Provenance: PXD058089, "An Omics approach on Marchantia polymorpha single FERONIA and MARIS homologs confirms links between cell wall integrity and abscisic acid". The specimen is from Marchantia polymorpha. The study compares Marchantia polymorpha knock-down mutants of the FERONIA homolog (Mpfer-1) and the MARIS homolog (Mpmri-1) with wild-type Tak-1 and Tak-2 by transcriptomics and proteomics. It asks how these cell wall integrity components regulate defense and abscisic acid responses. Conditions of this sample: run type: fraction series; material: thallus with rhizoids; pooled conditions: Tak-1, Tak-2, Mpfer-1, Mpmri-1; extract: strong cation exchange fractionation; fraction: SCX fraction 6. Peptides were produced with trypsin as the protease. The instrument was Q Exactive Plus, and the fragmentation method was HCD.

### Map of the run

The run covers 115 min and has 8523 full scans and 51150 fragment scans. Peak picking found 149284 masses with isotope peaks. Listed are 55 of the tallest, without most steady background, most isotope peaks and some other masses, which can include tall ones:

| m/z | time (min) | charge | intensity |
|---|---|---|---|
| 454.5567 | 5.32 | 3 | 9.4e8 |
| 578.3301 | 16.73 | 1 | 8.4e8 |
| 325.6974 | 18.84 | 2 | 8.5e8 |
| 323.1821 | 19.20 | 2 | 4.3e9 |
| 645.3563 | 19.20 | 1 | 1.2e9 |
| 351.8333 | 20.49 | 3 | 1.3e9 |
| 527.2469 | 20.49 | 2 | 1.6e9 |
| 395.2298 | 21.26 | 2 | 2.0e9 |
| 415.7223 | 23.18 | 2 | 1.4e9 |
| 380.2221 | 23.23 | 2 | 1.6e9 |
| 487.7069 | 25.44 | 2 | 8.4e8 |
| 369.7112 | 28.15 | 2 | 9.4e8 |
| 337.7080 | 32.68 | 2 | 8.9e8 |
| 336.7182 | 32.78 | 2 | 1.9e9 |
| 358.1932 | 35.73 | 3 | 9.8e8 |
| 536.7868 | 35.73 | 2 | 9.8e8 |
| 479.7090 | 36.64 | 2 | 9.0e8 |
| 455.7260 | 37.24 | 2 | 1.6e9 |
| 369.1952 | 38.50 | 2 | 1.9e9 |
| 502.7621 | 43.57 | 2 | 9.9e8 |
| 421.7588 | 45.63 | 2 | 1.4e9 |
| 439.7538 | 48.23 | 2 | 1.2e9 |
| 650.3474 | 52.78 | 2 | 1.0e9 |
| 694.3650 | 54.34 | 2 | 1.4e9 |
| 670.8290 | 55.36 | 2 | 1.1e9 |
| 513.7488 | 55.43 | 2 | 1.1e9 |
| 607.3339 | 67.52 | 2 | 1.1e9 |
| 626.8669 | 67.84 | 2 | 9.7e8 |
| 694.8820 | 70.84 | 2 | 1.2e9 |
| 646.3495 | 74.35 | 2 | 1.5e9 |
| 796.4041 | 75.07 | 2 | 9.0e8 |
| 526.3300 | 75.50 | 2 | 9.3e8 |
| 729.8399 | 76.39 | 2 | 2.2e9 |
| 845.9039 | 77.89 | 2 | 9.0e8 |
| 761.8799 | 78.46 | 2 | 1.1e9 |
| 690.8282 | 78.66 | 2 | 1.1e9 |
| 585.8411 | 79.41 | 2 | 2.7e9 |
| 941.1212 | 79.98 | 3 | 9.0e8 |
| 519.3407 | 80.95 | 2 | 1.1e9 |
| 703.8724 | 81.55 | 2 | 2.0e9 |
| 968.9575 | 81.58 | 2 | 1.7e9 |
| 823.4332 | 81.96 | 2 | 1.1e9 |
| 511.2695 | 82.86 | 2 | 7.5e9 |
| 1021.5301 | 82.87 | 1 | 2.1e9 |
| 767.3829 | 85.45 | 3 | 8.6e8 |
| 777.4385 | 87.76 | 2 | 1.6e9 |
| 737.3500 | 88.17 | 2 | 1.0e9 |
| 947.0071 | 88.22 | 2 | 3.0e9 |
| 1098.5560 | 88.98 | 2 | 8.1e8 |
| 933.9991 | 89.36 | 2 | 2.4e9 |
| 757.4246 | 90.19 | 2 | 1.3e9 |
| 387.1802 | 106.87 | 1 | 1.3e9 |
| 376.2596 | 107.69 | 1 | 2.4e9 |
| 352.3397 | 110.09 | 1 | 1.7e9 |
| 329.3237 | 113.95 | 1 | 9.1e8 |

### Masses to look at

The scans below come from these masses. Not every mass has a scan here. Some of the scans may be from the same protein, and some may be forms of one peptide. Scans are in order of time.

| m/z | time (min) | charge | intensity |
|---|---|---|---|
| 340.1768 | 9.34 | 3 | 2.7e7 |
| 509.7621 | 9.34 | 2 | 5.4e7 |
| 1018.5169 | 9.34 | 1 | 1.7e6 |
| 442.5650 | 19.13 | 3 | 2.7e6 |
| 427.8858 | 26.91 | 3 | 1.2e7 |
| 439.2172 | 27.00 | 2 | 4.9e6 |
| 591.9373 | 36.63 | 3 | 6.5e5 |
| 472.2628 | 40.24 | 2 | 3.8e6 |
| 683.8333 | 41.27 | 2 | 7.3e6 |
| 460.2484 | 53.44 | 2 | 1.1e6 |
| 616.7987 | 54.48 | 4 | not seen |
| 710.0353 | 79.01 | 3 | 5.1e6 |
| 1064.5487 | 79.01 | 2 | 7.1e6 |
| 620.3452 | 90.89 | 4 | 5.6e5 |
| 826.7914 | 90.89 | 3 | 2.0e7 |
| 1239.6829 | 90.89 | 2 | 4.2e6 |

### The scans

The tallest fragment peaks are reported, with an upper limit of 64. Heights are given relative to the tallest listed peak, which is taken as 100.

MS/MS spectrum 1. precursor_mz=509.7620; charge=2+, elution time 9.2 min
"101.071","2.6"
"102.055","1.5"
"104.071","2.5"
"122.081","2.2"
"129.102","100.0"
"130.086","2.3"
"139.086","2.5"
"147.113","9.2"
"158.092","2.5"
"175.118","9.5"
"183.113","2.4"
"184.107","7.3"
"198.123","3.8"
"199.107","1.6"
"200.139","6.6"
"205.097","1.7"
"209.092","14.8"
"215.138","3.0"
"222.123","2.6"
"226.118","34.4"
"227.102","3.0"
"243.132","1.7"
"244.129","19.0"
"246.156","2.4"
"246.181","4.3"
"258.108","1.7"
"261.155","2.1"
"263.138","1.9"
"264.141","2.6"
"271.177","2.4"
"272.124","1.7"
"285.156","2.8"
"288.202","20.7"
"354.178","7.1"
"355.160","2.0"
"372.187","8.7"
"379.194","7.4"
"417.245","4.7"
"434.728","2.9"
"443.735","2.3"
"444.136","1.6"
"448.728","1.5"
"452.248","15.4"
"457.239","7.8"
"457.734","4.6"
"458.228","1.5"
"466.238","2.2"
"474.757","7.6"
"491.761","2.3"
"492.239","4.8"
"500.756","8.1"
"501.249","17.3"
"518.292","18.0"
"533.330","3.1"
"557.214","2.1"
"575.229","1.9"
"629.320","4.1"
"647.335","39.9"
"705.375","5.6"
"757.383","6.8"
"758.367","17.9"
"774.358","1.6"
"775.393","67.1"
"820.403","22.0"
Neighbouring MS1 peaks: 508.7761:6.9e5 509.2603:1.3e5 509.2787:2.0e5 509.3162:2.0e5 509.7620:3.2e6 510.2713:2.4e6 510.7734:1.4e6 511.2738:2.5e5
Peptide candidates:
* DKQETELR | 99%
Matched peaks: y1 +R (175.118) | y2 +L (288.202) | y3 +E (417.245) | y4 +T (518.292) | y5 +E (647.335) | y6 +Q (775.393) | y7^2 +K (452.248) | b2 +DK (244.129) | b3 +Q (372.187) | y1-NH3 (158.092) | y2-NH3 (271.177) | y5-H2O (629.320) | y6-H2O (757.383) | y6-NH3 (758.367) | y6-H2O^2 (379.194) | y7-NH3^2 (443.735) | b2-H2O (226.118) | b2-NH3 (227.102) | b3-H2O (354.178) | b3-NH3 (355.160) | p-H2O^2 (500.756) | p-NH3^2 (501.249) | int(EL-CO) (215.138) | int(EL) (243.132) | int(QE) (258.108) | immonium Q (101.071) | immonium E (102.055)

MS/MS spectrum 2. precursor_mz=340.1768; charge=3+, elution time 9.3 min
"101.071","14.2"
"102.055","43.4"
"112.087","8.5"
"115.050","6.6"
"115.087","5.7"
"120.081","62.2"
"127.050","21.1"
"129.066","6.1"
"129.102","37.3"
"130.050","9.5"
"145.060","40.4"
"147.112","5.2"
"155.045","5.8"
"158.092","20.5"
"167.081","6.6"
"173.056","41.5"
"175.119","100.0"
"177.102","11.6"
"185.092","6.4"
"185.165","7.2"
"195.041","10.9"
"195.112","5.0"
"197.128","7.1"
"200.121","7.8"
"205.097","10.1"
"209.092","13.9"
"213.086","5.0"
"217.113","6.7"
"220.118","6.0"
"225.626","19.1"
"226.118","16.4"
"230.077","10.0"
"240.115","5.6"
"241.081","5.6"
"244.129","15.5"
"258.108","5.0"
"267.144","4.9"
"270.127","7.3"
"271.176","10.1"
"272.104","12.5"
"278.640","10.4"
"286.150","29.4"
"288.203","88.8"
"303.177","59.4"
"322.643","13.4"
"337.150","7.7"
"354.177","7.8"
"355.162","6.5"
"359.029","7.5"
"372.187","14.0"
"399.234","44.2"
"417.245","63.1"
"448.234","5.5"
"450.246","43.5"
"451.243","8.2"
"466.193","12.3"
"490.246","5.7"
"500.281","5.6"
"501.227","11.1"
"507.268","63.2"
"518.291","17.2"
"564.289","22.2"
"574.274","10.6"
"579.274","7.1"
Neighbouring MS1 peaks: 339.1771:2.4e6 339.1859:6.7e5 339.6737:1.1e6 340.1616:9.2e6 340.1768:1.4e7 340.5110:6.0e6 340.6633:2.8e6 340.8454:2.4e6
The same neutral mass as scan 1, at another charge and at about the same time. The peaks in common include scan 1's b2, b3, y1, y2, y3 and y4.
Peptide candidates:
* DKQETELR | 99%
Matched peaks: y1 +R (175.119) | y2 +L (288.203) | y3 +E (417.245) | y4 +T (518.291) | b2 +DK (244.129) | b3 +Q (372.187) | b4 +E (501.227) | y1-NH3 (158.092) | y2-NH3 (271.176) | y3-H2O (399.234) | y3-H2O^2 (200.121) | y4-H2O (500.281) | b2-H2O (226.118) | b3-H2O (354.177) | b3-NH3 (355.162) | immonium Q (101.071) | immonium E (102.055) | immonium R-NH3 (112.087)

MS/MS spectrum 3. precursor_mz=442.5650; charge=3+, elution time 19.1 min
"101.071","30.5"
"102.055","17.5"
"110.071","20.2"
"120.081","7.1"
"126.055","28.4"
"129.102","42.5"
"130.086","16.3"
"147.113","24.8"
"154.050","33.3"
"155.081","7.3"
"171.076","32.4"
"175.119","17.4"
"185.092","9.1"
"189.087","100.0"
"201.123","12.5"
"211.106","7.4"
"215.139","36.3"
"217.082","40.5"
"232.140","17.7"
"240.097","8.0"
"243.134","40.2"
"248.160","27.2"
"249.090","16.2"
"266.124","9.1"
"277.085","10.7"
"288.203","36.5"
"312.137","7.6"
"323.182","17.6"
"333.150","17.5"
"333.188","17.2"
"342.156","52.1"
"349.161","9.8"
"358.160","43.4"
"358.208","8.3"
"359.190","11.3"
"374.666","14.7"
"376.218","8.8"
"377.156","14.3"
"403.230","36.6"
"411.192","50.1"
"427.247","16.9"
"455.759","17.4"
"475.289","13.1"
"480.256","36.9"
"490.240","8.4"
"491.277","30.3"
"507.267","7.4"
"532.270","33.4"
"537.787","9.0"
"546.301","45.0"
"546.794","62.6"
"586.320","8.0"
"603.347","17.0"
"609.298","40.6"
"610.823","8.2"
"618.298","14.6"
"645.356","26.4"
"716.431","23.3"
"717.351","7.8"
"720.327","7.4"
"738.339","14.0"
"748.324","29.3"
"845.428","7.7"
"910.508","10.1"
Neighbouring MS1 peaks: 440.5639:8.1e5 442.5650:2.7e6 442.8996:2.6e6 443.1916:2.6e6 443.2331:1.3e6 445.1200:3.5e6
Peptide candidates:
* SEQAGHLQVQTK | 99%
Matched peaks: y1 +K (147.113) | y2 +T (248.160) | y3 +Q (376.218) | y4 +V (475.289) | y5 +Q (603.347) | y6 +L (716.431) | y7^2 +H (427.247) | y8 +G (910.508) | y8^2 (455.759) | y9^2 +A (491.277) | b2 +SE (217.082) | y1-H2O (129.102) | y1-NH3 (130.086) | y3-H2O (358.208) | y3-NH3 (359.190) | y5-NH3 (586.320) | y10-H2O^2 (546.301) | y10-NH3^2 (546.794) | y11-H2O^2 (610.823) | a2 (189.087) | int(AGH) (266.124) | immonium Q (101.071) | immonium E (102.055) | immonium H (110.071)
Likely also present: M(ox)EEFTGR [z=2] - y1 (175.119) | y2 (232.140) | b2 (277.085) | y3 (333.188) | y4 (480.256) | y5 (609.298) | y6 (738.339)

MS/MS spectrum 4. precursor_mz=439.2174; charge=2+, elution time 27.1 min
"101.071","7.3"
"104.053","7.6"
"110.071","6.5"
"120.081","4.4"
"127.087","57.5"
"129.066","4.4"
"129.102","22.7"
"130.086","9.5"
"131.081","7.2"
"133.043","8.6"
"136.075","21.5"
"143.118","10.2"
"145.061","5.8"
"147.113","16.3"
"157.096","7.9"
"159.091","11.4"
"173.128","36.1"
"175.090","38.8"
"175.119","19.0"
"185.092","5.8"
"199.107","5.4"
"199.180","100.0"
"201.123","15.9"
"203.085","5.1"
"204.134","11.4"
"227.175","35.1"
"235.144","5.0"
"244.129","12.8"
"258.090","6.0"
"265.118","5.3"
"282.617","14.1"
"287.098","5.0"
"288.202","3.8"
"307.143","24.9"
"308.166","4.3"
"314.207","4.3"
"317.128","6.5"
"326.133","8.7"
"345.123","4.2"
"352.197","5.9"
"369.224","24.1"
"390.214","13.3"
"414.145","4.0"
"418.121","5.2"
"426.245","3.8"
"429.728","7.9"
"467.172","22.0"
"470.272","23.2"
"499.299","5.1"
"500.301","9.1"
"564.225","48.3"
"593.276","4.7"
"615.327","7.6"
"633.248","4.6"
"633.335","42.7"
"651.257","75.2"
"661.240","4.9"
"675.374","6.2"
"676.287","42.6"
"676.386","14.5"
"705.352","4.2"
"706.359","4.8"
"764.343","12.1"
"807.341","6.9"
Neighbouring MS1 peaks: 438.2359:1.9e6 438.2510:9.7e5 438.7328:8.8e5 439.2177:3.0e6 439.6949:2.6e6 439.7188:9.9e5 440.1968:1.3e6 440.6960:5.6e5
Peptide candidates:
* LLSPC(cam)C(cam)K | 99%
Matched peaks: y1 +K (147.113) | y2 +C(cam) (307.143) | y3 +C(cam) (467.172) | y4 +P (564.225) | y4^2 (282.617) | y5 +S (651.257) | y5^2 (326.133) | y6 +L (764.343) | b2 +LL (227.175) | b3 +S (314.207) | y1-H2O (129.102) | y1-NH3 (130.086) | y5-H2O (633.248) | y5-H2O^2 (317.128) | a2 (199.180) | int(SPC(cam)) (345.123) | int(PC(cam)C(cam)) (418.121) | immonium C(cam) (133.043)
Likely also present: SGVYTPPR [z=2] - b2 (145.061) | y1 (175.119) | b3 (244.129) | y3 (369.224) | y4 (470.272) | y5 (633.335)

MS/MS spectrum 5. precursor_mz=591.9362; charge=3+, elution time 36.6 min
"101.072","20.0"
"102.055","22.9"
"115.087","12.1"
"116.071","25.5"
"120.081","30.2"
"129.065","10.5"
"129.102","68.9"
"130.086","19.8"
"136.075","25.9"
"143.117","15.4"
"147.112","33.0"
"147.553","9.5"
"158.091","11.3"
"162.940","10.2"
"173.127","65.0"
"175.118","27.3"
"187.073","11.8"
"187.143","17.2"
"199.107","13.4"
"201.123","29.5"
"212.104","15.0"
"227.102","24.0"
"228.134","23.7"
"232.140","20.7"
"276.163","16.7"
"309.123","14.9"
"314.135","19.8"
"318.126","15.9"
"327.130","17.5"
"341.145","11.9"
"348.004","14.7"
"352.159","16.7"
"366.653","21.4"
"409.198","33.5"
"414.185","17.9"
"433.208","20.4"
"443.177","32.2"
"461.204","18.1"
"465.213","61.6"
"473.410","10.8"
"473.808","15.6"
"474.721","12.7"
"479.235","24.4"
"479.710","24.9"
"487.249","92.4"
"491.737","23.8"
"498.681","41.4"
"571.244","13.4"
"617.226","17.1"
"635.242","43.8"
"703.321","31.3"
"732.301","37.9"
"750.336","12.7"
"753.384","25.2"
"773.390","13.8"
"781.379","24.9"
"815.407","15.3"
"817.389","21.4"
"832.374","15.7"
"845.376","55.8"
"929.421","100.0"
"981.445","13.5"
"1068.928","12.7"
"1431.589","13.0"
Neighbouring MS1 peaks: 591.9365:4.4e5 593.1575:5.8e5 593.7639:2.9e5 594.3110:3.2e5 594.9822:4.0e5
Peptide candidates:
* SM(ox)REDPLPETDPNEK | 99%
Matched peaks: y1 +K (147.112) | y4 +PNE (487.249) | y6 +TD (703.321) | y7 +E (832.374) | y8 +P (929.421) | y8^2 (465.213) | b5 (635.242) | b5^2 (318.126) | b6 +P (732.301) | b6^2 (366.653) | b7 +L (845.376) | y1-H2O (129.102) | y1-NH3 (130.086) | b5-CH4SO (571.244) | b5-H2O (617.226) | b5-H2O^2 (309.123) | b7-CH4SO (781.379) | b7-H2O^2 (414.185) | a7 (817.389) | int(TDP) (314.135) | int(DPN) (327.130) | int(PNE) (341.145) | int(PETD) (443.177) | immonium E (102.055)

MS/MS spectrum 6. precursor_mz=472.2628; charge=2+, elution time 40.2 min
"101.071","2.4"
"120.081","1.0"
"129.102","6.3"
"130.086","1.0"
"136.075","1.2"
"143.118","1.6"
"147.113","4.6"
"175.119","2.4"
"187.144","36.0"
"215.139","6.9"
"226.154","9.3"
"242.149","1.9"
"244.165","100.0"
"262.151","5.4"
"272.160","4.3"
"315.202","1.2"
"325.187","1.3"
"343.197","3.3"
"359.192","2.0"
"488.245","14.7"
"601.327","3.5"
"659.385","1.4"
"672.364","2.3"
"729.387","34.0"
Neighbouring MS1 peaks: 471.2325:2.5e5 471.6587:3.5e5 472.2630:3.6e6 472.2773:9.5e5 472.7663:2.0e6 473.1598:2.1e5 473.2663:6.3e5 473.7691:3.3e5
Peptide candidates:
* TLGAIPESR | 99%
Matched peaks: y1 +R (175.119) | y2 +S (262.151) | y4 +PE (488.245) | y5 +I (601.327) | y6 +A (672.364) | y7 +G (729.387) | b2 +TL (215.139) | b3 +G (272.160) | b4 +A (343.197) | b4-H2O (325.187) | a2 (187.144) | a3 (244.165) | a4 (315.202) | int(LGA) (242.149)

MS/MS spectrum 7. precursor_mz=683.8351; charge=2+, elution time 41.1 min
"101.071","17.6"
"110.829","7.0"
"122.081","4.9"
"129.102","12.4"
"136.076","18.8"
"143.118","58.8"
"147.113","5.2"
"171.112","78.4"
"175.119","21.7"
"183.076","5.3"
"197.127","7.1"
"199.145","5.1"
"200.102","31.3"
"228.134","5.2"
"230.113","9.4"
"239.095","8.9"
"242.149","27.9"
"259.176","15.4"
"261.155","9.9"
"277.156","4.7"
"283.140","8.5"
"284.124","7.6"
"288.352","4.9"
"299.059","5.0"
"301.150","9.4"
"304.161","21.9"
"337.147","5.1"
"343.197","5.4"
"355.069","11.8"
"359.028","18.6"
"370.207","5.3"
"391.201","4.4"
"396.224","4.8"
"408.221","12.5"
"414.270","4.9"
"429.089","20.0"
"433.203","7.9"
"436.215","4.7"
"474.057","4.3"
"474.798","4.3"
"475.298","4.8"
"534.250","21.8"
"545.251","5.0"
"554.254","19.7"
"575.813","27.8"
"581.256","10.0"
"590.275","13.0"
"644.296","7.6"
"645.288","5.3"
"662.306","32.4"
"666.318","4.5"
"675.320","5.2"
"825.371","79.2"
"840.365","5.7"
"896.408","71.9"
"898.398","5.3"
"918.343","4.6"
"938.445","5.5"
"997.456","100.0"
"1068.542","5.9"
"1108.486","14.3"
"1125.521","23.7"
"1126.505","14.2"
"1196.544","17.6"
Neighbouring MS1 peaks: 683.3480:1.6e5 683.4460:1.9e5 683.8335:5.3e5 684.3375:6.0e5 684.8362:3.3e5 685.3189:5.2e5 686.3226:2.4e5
Peptide candidates:
* GLAQTAYQTEER | 99%
Matched peaks: y1 +R (175.119) | y2 +E (304.161) | y3 +E (433.203) | y4 +T (534.250) | y5 +Q (662.306) | y6 +Y (825.371) | y7 +A (896.408) | y8 +T (997.456) | y9 +Q (1125.521) | y10 +A (1196.544) | b2 +GL (171.112) | b3 +A (242.149) | b4 +Q (370.207) | y5-H2O (644.296) | y5-NH3 (645.288) | y9-NH3 (1108.486) | y9-H2O^2 (554.254) | a2 (143.118) | p-NH3^2 (675.320) | int(AQ) (200.102) | int(QT) (230.113) | int(AQT-H2O) (283.140) | int(AQT) (301.150) | immonium Q (101.071) | immonium Y (136.076)

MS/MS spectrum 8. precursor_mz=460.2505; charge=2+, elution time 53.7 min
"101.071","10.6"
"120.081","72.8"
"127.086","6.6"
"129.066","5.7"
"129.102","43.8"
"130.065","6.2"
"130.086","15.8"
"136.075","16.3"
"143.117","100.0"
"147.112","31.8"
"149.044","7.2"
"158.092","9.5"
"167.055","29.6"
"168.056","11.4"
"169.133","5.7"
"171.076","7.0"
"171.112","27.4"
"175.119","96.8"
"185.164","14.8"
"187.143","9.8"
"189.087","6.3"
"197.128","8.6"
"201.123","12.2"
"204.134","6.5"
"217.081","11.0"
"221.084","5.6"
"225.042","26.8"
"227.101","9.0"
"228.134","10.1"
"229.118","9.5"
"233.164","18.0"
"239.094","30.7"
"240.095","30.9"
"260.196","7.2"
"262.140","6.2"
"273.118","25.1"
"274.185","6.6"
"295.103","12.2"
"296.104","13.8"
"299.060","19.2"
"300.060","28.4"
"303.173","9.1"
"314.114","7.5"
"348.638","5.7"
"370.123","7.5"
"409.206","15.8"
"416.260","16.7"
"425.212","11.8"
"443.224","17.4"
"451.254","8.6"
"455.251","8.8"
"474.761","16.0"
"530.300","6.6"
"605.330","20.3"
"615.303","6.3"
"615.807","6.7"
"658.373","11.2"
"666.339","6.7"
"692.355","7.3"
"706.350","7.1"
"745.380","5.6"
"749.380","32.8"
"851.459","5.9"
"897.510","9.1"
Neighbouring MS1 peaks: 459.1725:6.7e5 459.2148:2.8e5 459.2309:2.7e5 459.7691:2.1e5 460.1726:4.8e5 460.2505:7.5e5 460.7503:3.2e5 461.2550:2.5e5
Peptide candidates:
* GLGSPVFDK | 70%
Matched peaks: y1 +K (147.112) | y2 +D (262.140) | y3 +F (409.206) | y5 +PV (605.330) | y5^2 (303.173) | y6 +S (692.355) | y7 +G (749.380) | b2 +GL (171.112) | b3 +G (228.134) | y1-H2O (129.102) | y1-NH3 (130.086) | a2 (143.117) | immonium F (120.081)

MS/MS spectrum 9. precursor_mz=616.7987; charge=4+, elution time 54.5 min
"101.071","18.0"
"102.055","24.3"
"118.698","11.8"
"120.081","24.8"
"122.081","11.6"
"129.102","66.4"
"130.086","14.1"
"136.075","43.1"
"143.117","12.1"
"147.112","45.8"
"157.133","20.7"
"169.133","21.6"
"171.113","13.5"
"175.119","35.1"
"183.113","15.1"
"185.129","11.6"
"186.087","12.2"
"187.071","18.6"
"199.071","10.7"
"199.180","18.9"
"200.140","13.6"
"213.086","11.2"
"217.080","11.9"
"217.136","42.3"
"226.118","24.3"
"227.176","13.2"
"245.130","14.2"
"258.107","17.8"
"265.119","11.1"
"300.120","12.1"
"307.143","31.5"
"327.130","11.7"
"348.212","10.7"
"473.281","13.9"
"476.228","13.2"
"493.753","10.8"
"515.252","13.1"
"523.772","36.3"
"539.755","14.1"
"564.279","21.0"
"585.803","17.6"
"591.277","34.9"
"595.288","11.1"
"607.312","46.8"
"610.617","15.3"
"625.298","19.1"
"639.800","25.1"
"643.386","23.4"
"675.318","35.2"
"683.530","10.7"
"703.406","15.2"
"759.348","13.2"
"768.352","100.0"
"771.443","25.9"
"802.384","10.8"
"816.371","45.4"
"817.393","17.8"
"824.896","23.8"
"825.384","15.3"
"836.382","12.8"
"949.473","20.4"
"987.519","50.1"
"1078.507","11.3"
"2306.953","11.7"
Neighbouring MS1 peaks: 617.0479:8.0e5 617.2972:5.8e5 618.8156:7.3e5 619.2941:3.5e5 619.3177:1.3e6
Peptide candidates:
* KYPDSPQIGEAAEGKDDVSAVC(cam)K | 90%
Matched peaks: y1 +K (147.112) | y2 +C(cam) (307.143) | y5 +SAV (564.279) | y10 (1078.507) | y10^2 (539.755) | y12^2 +AE (639.800) | y13^2 +A (675.318) | y15^2 +GE (768.352) | y16^2 +I (824.896) | y18^3 +PQ (625.298) | b5 (591.277) | b9^2 (493.753) | y1-H2O (129.102) | y1-NH3 (130.086) | y11-H2O^2 (595.288) | y15-H2O^2 (759.348) | y16-NH3^2 (816.371) | int(GEA) (258.107) | int(PDS) (300.120) | immonium Q (101.071) | immonium E (102.055) | immonium Y (136.075)

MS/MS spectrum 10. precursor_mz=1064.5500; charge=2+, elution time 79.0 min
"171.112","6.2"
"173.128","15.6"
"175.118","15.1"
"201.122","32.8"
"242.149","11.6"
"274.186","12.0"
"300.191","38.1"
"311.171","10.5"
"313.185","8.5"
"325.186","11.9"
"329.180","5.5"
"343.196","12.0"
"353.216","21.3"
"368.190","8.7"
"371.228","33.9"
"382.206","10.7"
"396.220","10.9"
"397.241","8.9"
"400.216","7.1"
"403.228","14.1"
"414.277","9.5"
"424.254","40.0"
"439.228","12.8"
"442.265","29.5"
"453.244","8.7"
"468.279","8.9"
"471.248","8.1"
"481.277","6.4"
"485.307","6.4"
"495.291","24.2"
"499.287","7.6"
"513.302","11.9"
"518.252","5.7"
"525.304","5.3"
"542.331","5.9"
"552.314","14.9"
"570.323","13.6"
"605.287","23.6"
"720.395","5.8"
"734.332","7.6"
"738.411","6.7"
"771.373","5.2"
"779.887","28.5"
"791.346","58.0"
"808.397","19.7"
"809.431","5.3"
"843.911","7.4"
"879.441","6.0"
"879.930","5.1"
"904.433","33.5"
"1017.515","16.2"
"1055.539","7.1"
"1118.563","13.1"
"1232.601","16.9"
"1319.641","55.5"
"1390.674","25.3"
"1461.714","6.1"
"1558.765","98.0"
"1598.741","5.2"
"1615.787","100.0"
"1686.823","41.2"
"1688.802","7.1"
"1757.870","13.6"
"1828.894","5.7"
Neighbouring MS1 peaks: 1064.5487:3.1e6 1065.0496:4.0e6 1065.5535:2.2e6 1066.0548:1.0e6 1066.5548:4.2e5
Peptide candidates:
* SIVAAAGPAASNTLLGESDEVR | 99%
Matched peaks: y1 +R (175.118) | y2 +V (274.186) | y3 +E (403.228) | y4 +D (518.252) | y5 +S (605.287) | y6 +E (734.332) | y7 +G (791.346) | y8 +L (904.433) | y9 +L (1017.515) | y10 +T (1118.563) | y11 +N (1232.601) | y12 +S (1319.641) | y13 +A (1390.674) | y14 +A (1461.714) | y15 +P (1558.765) | y15^2 (779.887) | y16 +G (1615.787) | y16^2 (808.397) | y17 +A (1686.823) | y17^2 (843.911) | y18 +A (1757.870) | y18^2 (879.441) | y19 +A (1828.894) | b2 +SI (201.122) | b3 +V (300.191) | b4 +A (371.228) | b5 +A (442.265) | b6 +A (513.302) | b7 +G (570.323) | b9 +PA (738.411) | y15-NH3^2 (771.373) | b4-H2O (353.216) | b5-H2O (424.254) | b6-H2O (495.291) | b7-H2O (552.314) | b9-H2O (720.395) | a2 (173.128) | a6 (485.307) | a7 (542.331) | p-H2O^2 (1055.539) | int(VA) (171.112) | int(VAA) (242.149) | int(NTL-H2O) (311.171) | int(VAAA) (313.185) | int(NTL) (329.180)

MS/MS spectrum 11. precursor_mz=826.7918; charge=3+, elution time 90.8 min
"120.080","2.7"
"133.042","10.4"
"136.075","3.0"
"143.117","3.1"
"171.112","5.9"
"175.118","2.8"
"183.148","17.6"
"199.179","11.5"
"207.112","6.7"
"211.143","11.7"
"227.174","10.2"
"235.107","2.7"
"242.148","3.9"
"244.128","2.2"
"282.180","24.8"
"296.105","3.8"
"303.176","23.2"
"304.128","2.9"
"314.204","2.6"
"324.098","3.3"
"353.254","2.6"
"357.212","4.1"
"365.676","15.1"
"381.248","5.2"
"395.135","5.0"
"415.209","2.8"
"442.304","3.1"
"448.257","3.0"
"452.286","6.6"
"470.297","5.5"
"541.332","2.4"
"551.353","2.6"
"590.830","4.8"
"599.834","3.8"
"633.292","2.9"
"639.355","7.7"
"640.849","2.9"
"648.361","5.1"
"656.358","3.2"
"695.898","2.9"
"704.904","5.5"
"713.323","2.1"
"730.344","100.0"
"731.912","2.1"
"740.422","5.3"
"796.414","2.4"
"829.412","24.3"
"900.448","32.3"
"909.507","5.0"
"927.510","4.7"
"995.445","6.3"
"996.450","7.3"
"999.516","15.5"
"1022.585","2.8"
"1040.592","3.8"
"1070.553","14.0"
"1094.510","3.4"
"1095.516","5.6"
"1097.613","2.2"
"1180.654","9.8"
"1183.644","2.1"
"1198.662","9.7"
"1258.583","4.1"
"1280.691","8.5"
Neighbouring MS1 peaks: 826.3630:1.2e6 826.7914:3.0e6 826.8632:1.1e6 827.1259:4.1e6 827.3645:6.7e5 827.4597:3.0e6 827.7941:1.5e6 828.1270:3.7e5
Peptide candidates:
* ILSGVADGLTLGTPIAVAVPNTDQR | 99%
Matched peaks: y1 +R (175.118) | y2 +Q (303.176) | y5 +NTD (633.292) | y6 +P (730.344) | y6^2 (365.676) | y7 +V (829.412) | y7^2 (415.209) | y8 +A (900.448) | y9 +V (999.516) | y10 +A (1070.553) | y11 +I (1183.644) | y12 +P (1280.691) | y12^2 (640.849) | b2 +IL (227.174) | b3 +S (314.204) | b5 +GV (470.297) | b6 +A (541.332) | b7 +D (656.358) | b10 +GLT (927.510) | b11 +L (1040.592) | b12 +G (1097.613) | b13 +T (1198.662) | y6-NH3 (713.323) | b5-H2O (452.286) | b10-H2O (909.507) | b11-H2O (1022.585) | b13-H2O (1180.654) | a2 (199.179) | int(VA-CO) (143.117) | int(VA) (171.112) | int(PI-CO) (183.148) | int(PI) (211.143) | int(AVA) (242.148) | int(SGV) (244.128) | int(PIA) (282.180) | int(LSGV) (357.212) | int(PIAV) (381.248) | int(PIAVAV) (551.353)

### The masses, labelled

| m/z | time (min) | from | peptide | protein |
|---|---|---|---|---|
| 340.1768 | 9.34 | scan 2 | DKQETELR | Chorismate synthase (A0A176WSY8) |
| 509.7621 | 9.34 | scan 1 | DKQETELR | Chorismate synthase (A0A176WSY8) |
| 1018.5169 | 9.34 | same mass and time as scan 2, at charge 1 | DKQETELR | Chorismate synthase (A0A176WSY8) |
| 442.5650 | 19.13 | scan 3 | SEQAGHLQVQTK | Uncharacterized protein (A0A176W0C1) |
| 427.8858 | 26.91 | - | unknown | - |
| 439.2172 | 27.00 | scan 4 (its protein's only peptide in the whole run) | LLSPC(cam)C(cam)K | Bifunctional inhibitor/plant lipid transfer protein/seed storage helical domain-containing protein (A0A176VZL2) (rests on one peptide) |
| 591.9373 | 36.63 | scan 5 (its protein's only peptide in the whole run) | SM(ox)REDPLPETDPNEK | Pre-mRNA-splicing factor SLU7 (A0AAF6APC5) (rests on one peptide) |
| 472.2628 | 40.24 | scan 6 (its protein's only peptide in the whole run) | TLGAIPESR | UspA domain-containing protein (A0AAF6BJ75) (rests on one peptide) |
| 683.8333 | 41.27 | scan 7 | GLAQTAYQTEER | Uncharacterized protein (A0A176W0C1) |
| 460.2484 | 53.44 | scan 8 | GLGSPVFDK (uncertain) | Chorismate synthase (A0A176WSY8), if the peptide is right |
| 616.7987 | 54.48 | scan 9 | KYPDSPQIGEAAEGKDDVSAVC(cam)K | tRNA-binding domain-containing protein (A0A176VUW3) |
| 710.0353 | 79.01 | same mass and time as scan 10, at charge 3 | SIVAAAGPAASNTLLGESDEVR | tRNA-binding domain-containing protein (A0A176VUW3) |
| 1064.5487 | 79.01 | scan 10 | SIVAAAGPAASNTLLGESDEVR | tRNA-binding domain-containing protein (A0A176VUW3) |
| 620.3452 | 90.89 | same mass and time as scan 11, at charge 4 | ILSGVADGLTLGTPIAVAVPNTDQR | Chorismate synthase (A0A176WSY8) |
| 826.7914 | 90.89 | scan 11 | ILSGVADGLTLGTPIAVAVPNTDQR | Chorismate synthase (A0A176WSY8) |
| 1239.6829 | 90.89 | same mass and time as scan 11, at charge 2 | ILSGVADGLTLGTPIAVAVPNTDQR | Chorismate synthase (A0A176WSY8) |

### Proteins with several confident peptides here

- Scans 1, 2 and 11: 2 peptides of Chorismate synthase (AXG93_1154s1170, A0A176WSY8). These scans cover residues 128-152 and 381-388 of its 455 residues. Scan 8 may belong here too.
- Scans 3 and 7: 2 peptides of Uncharacterized protein (AXG93_815s1620, A0A176W0C1). These scans cover residues 141-152 and 312-323 of its 973 residues.
- Scans 9 and 10: 2 peptides of tRNA-binding domain-containing protein (AXG93_2079s1140, A0A176VUW3). These scans cover residues 18-62 of its 947 residues.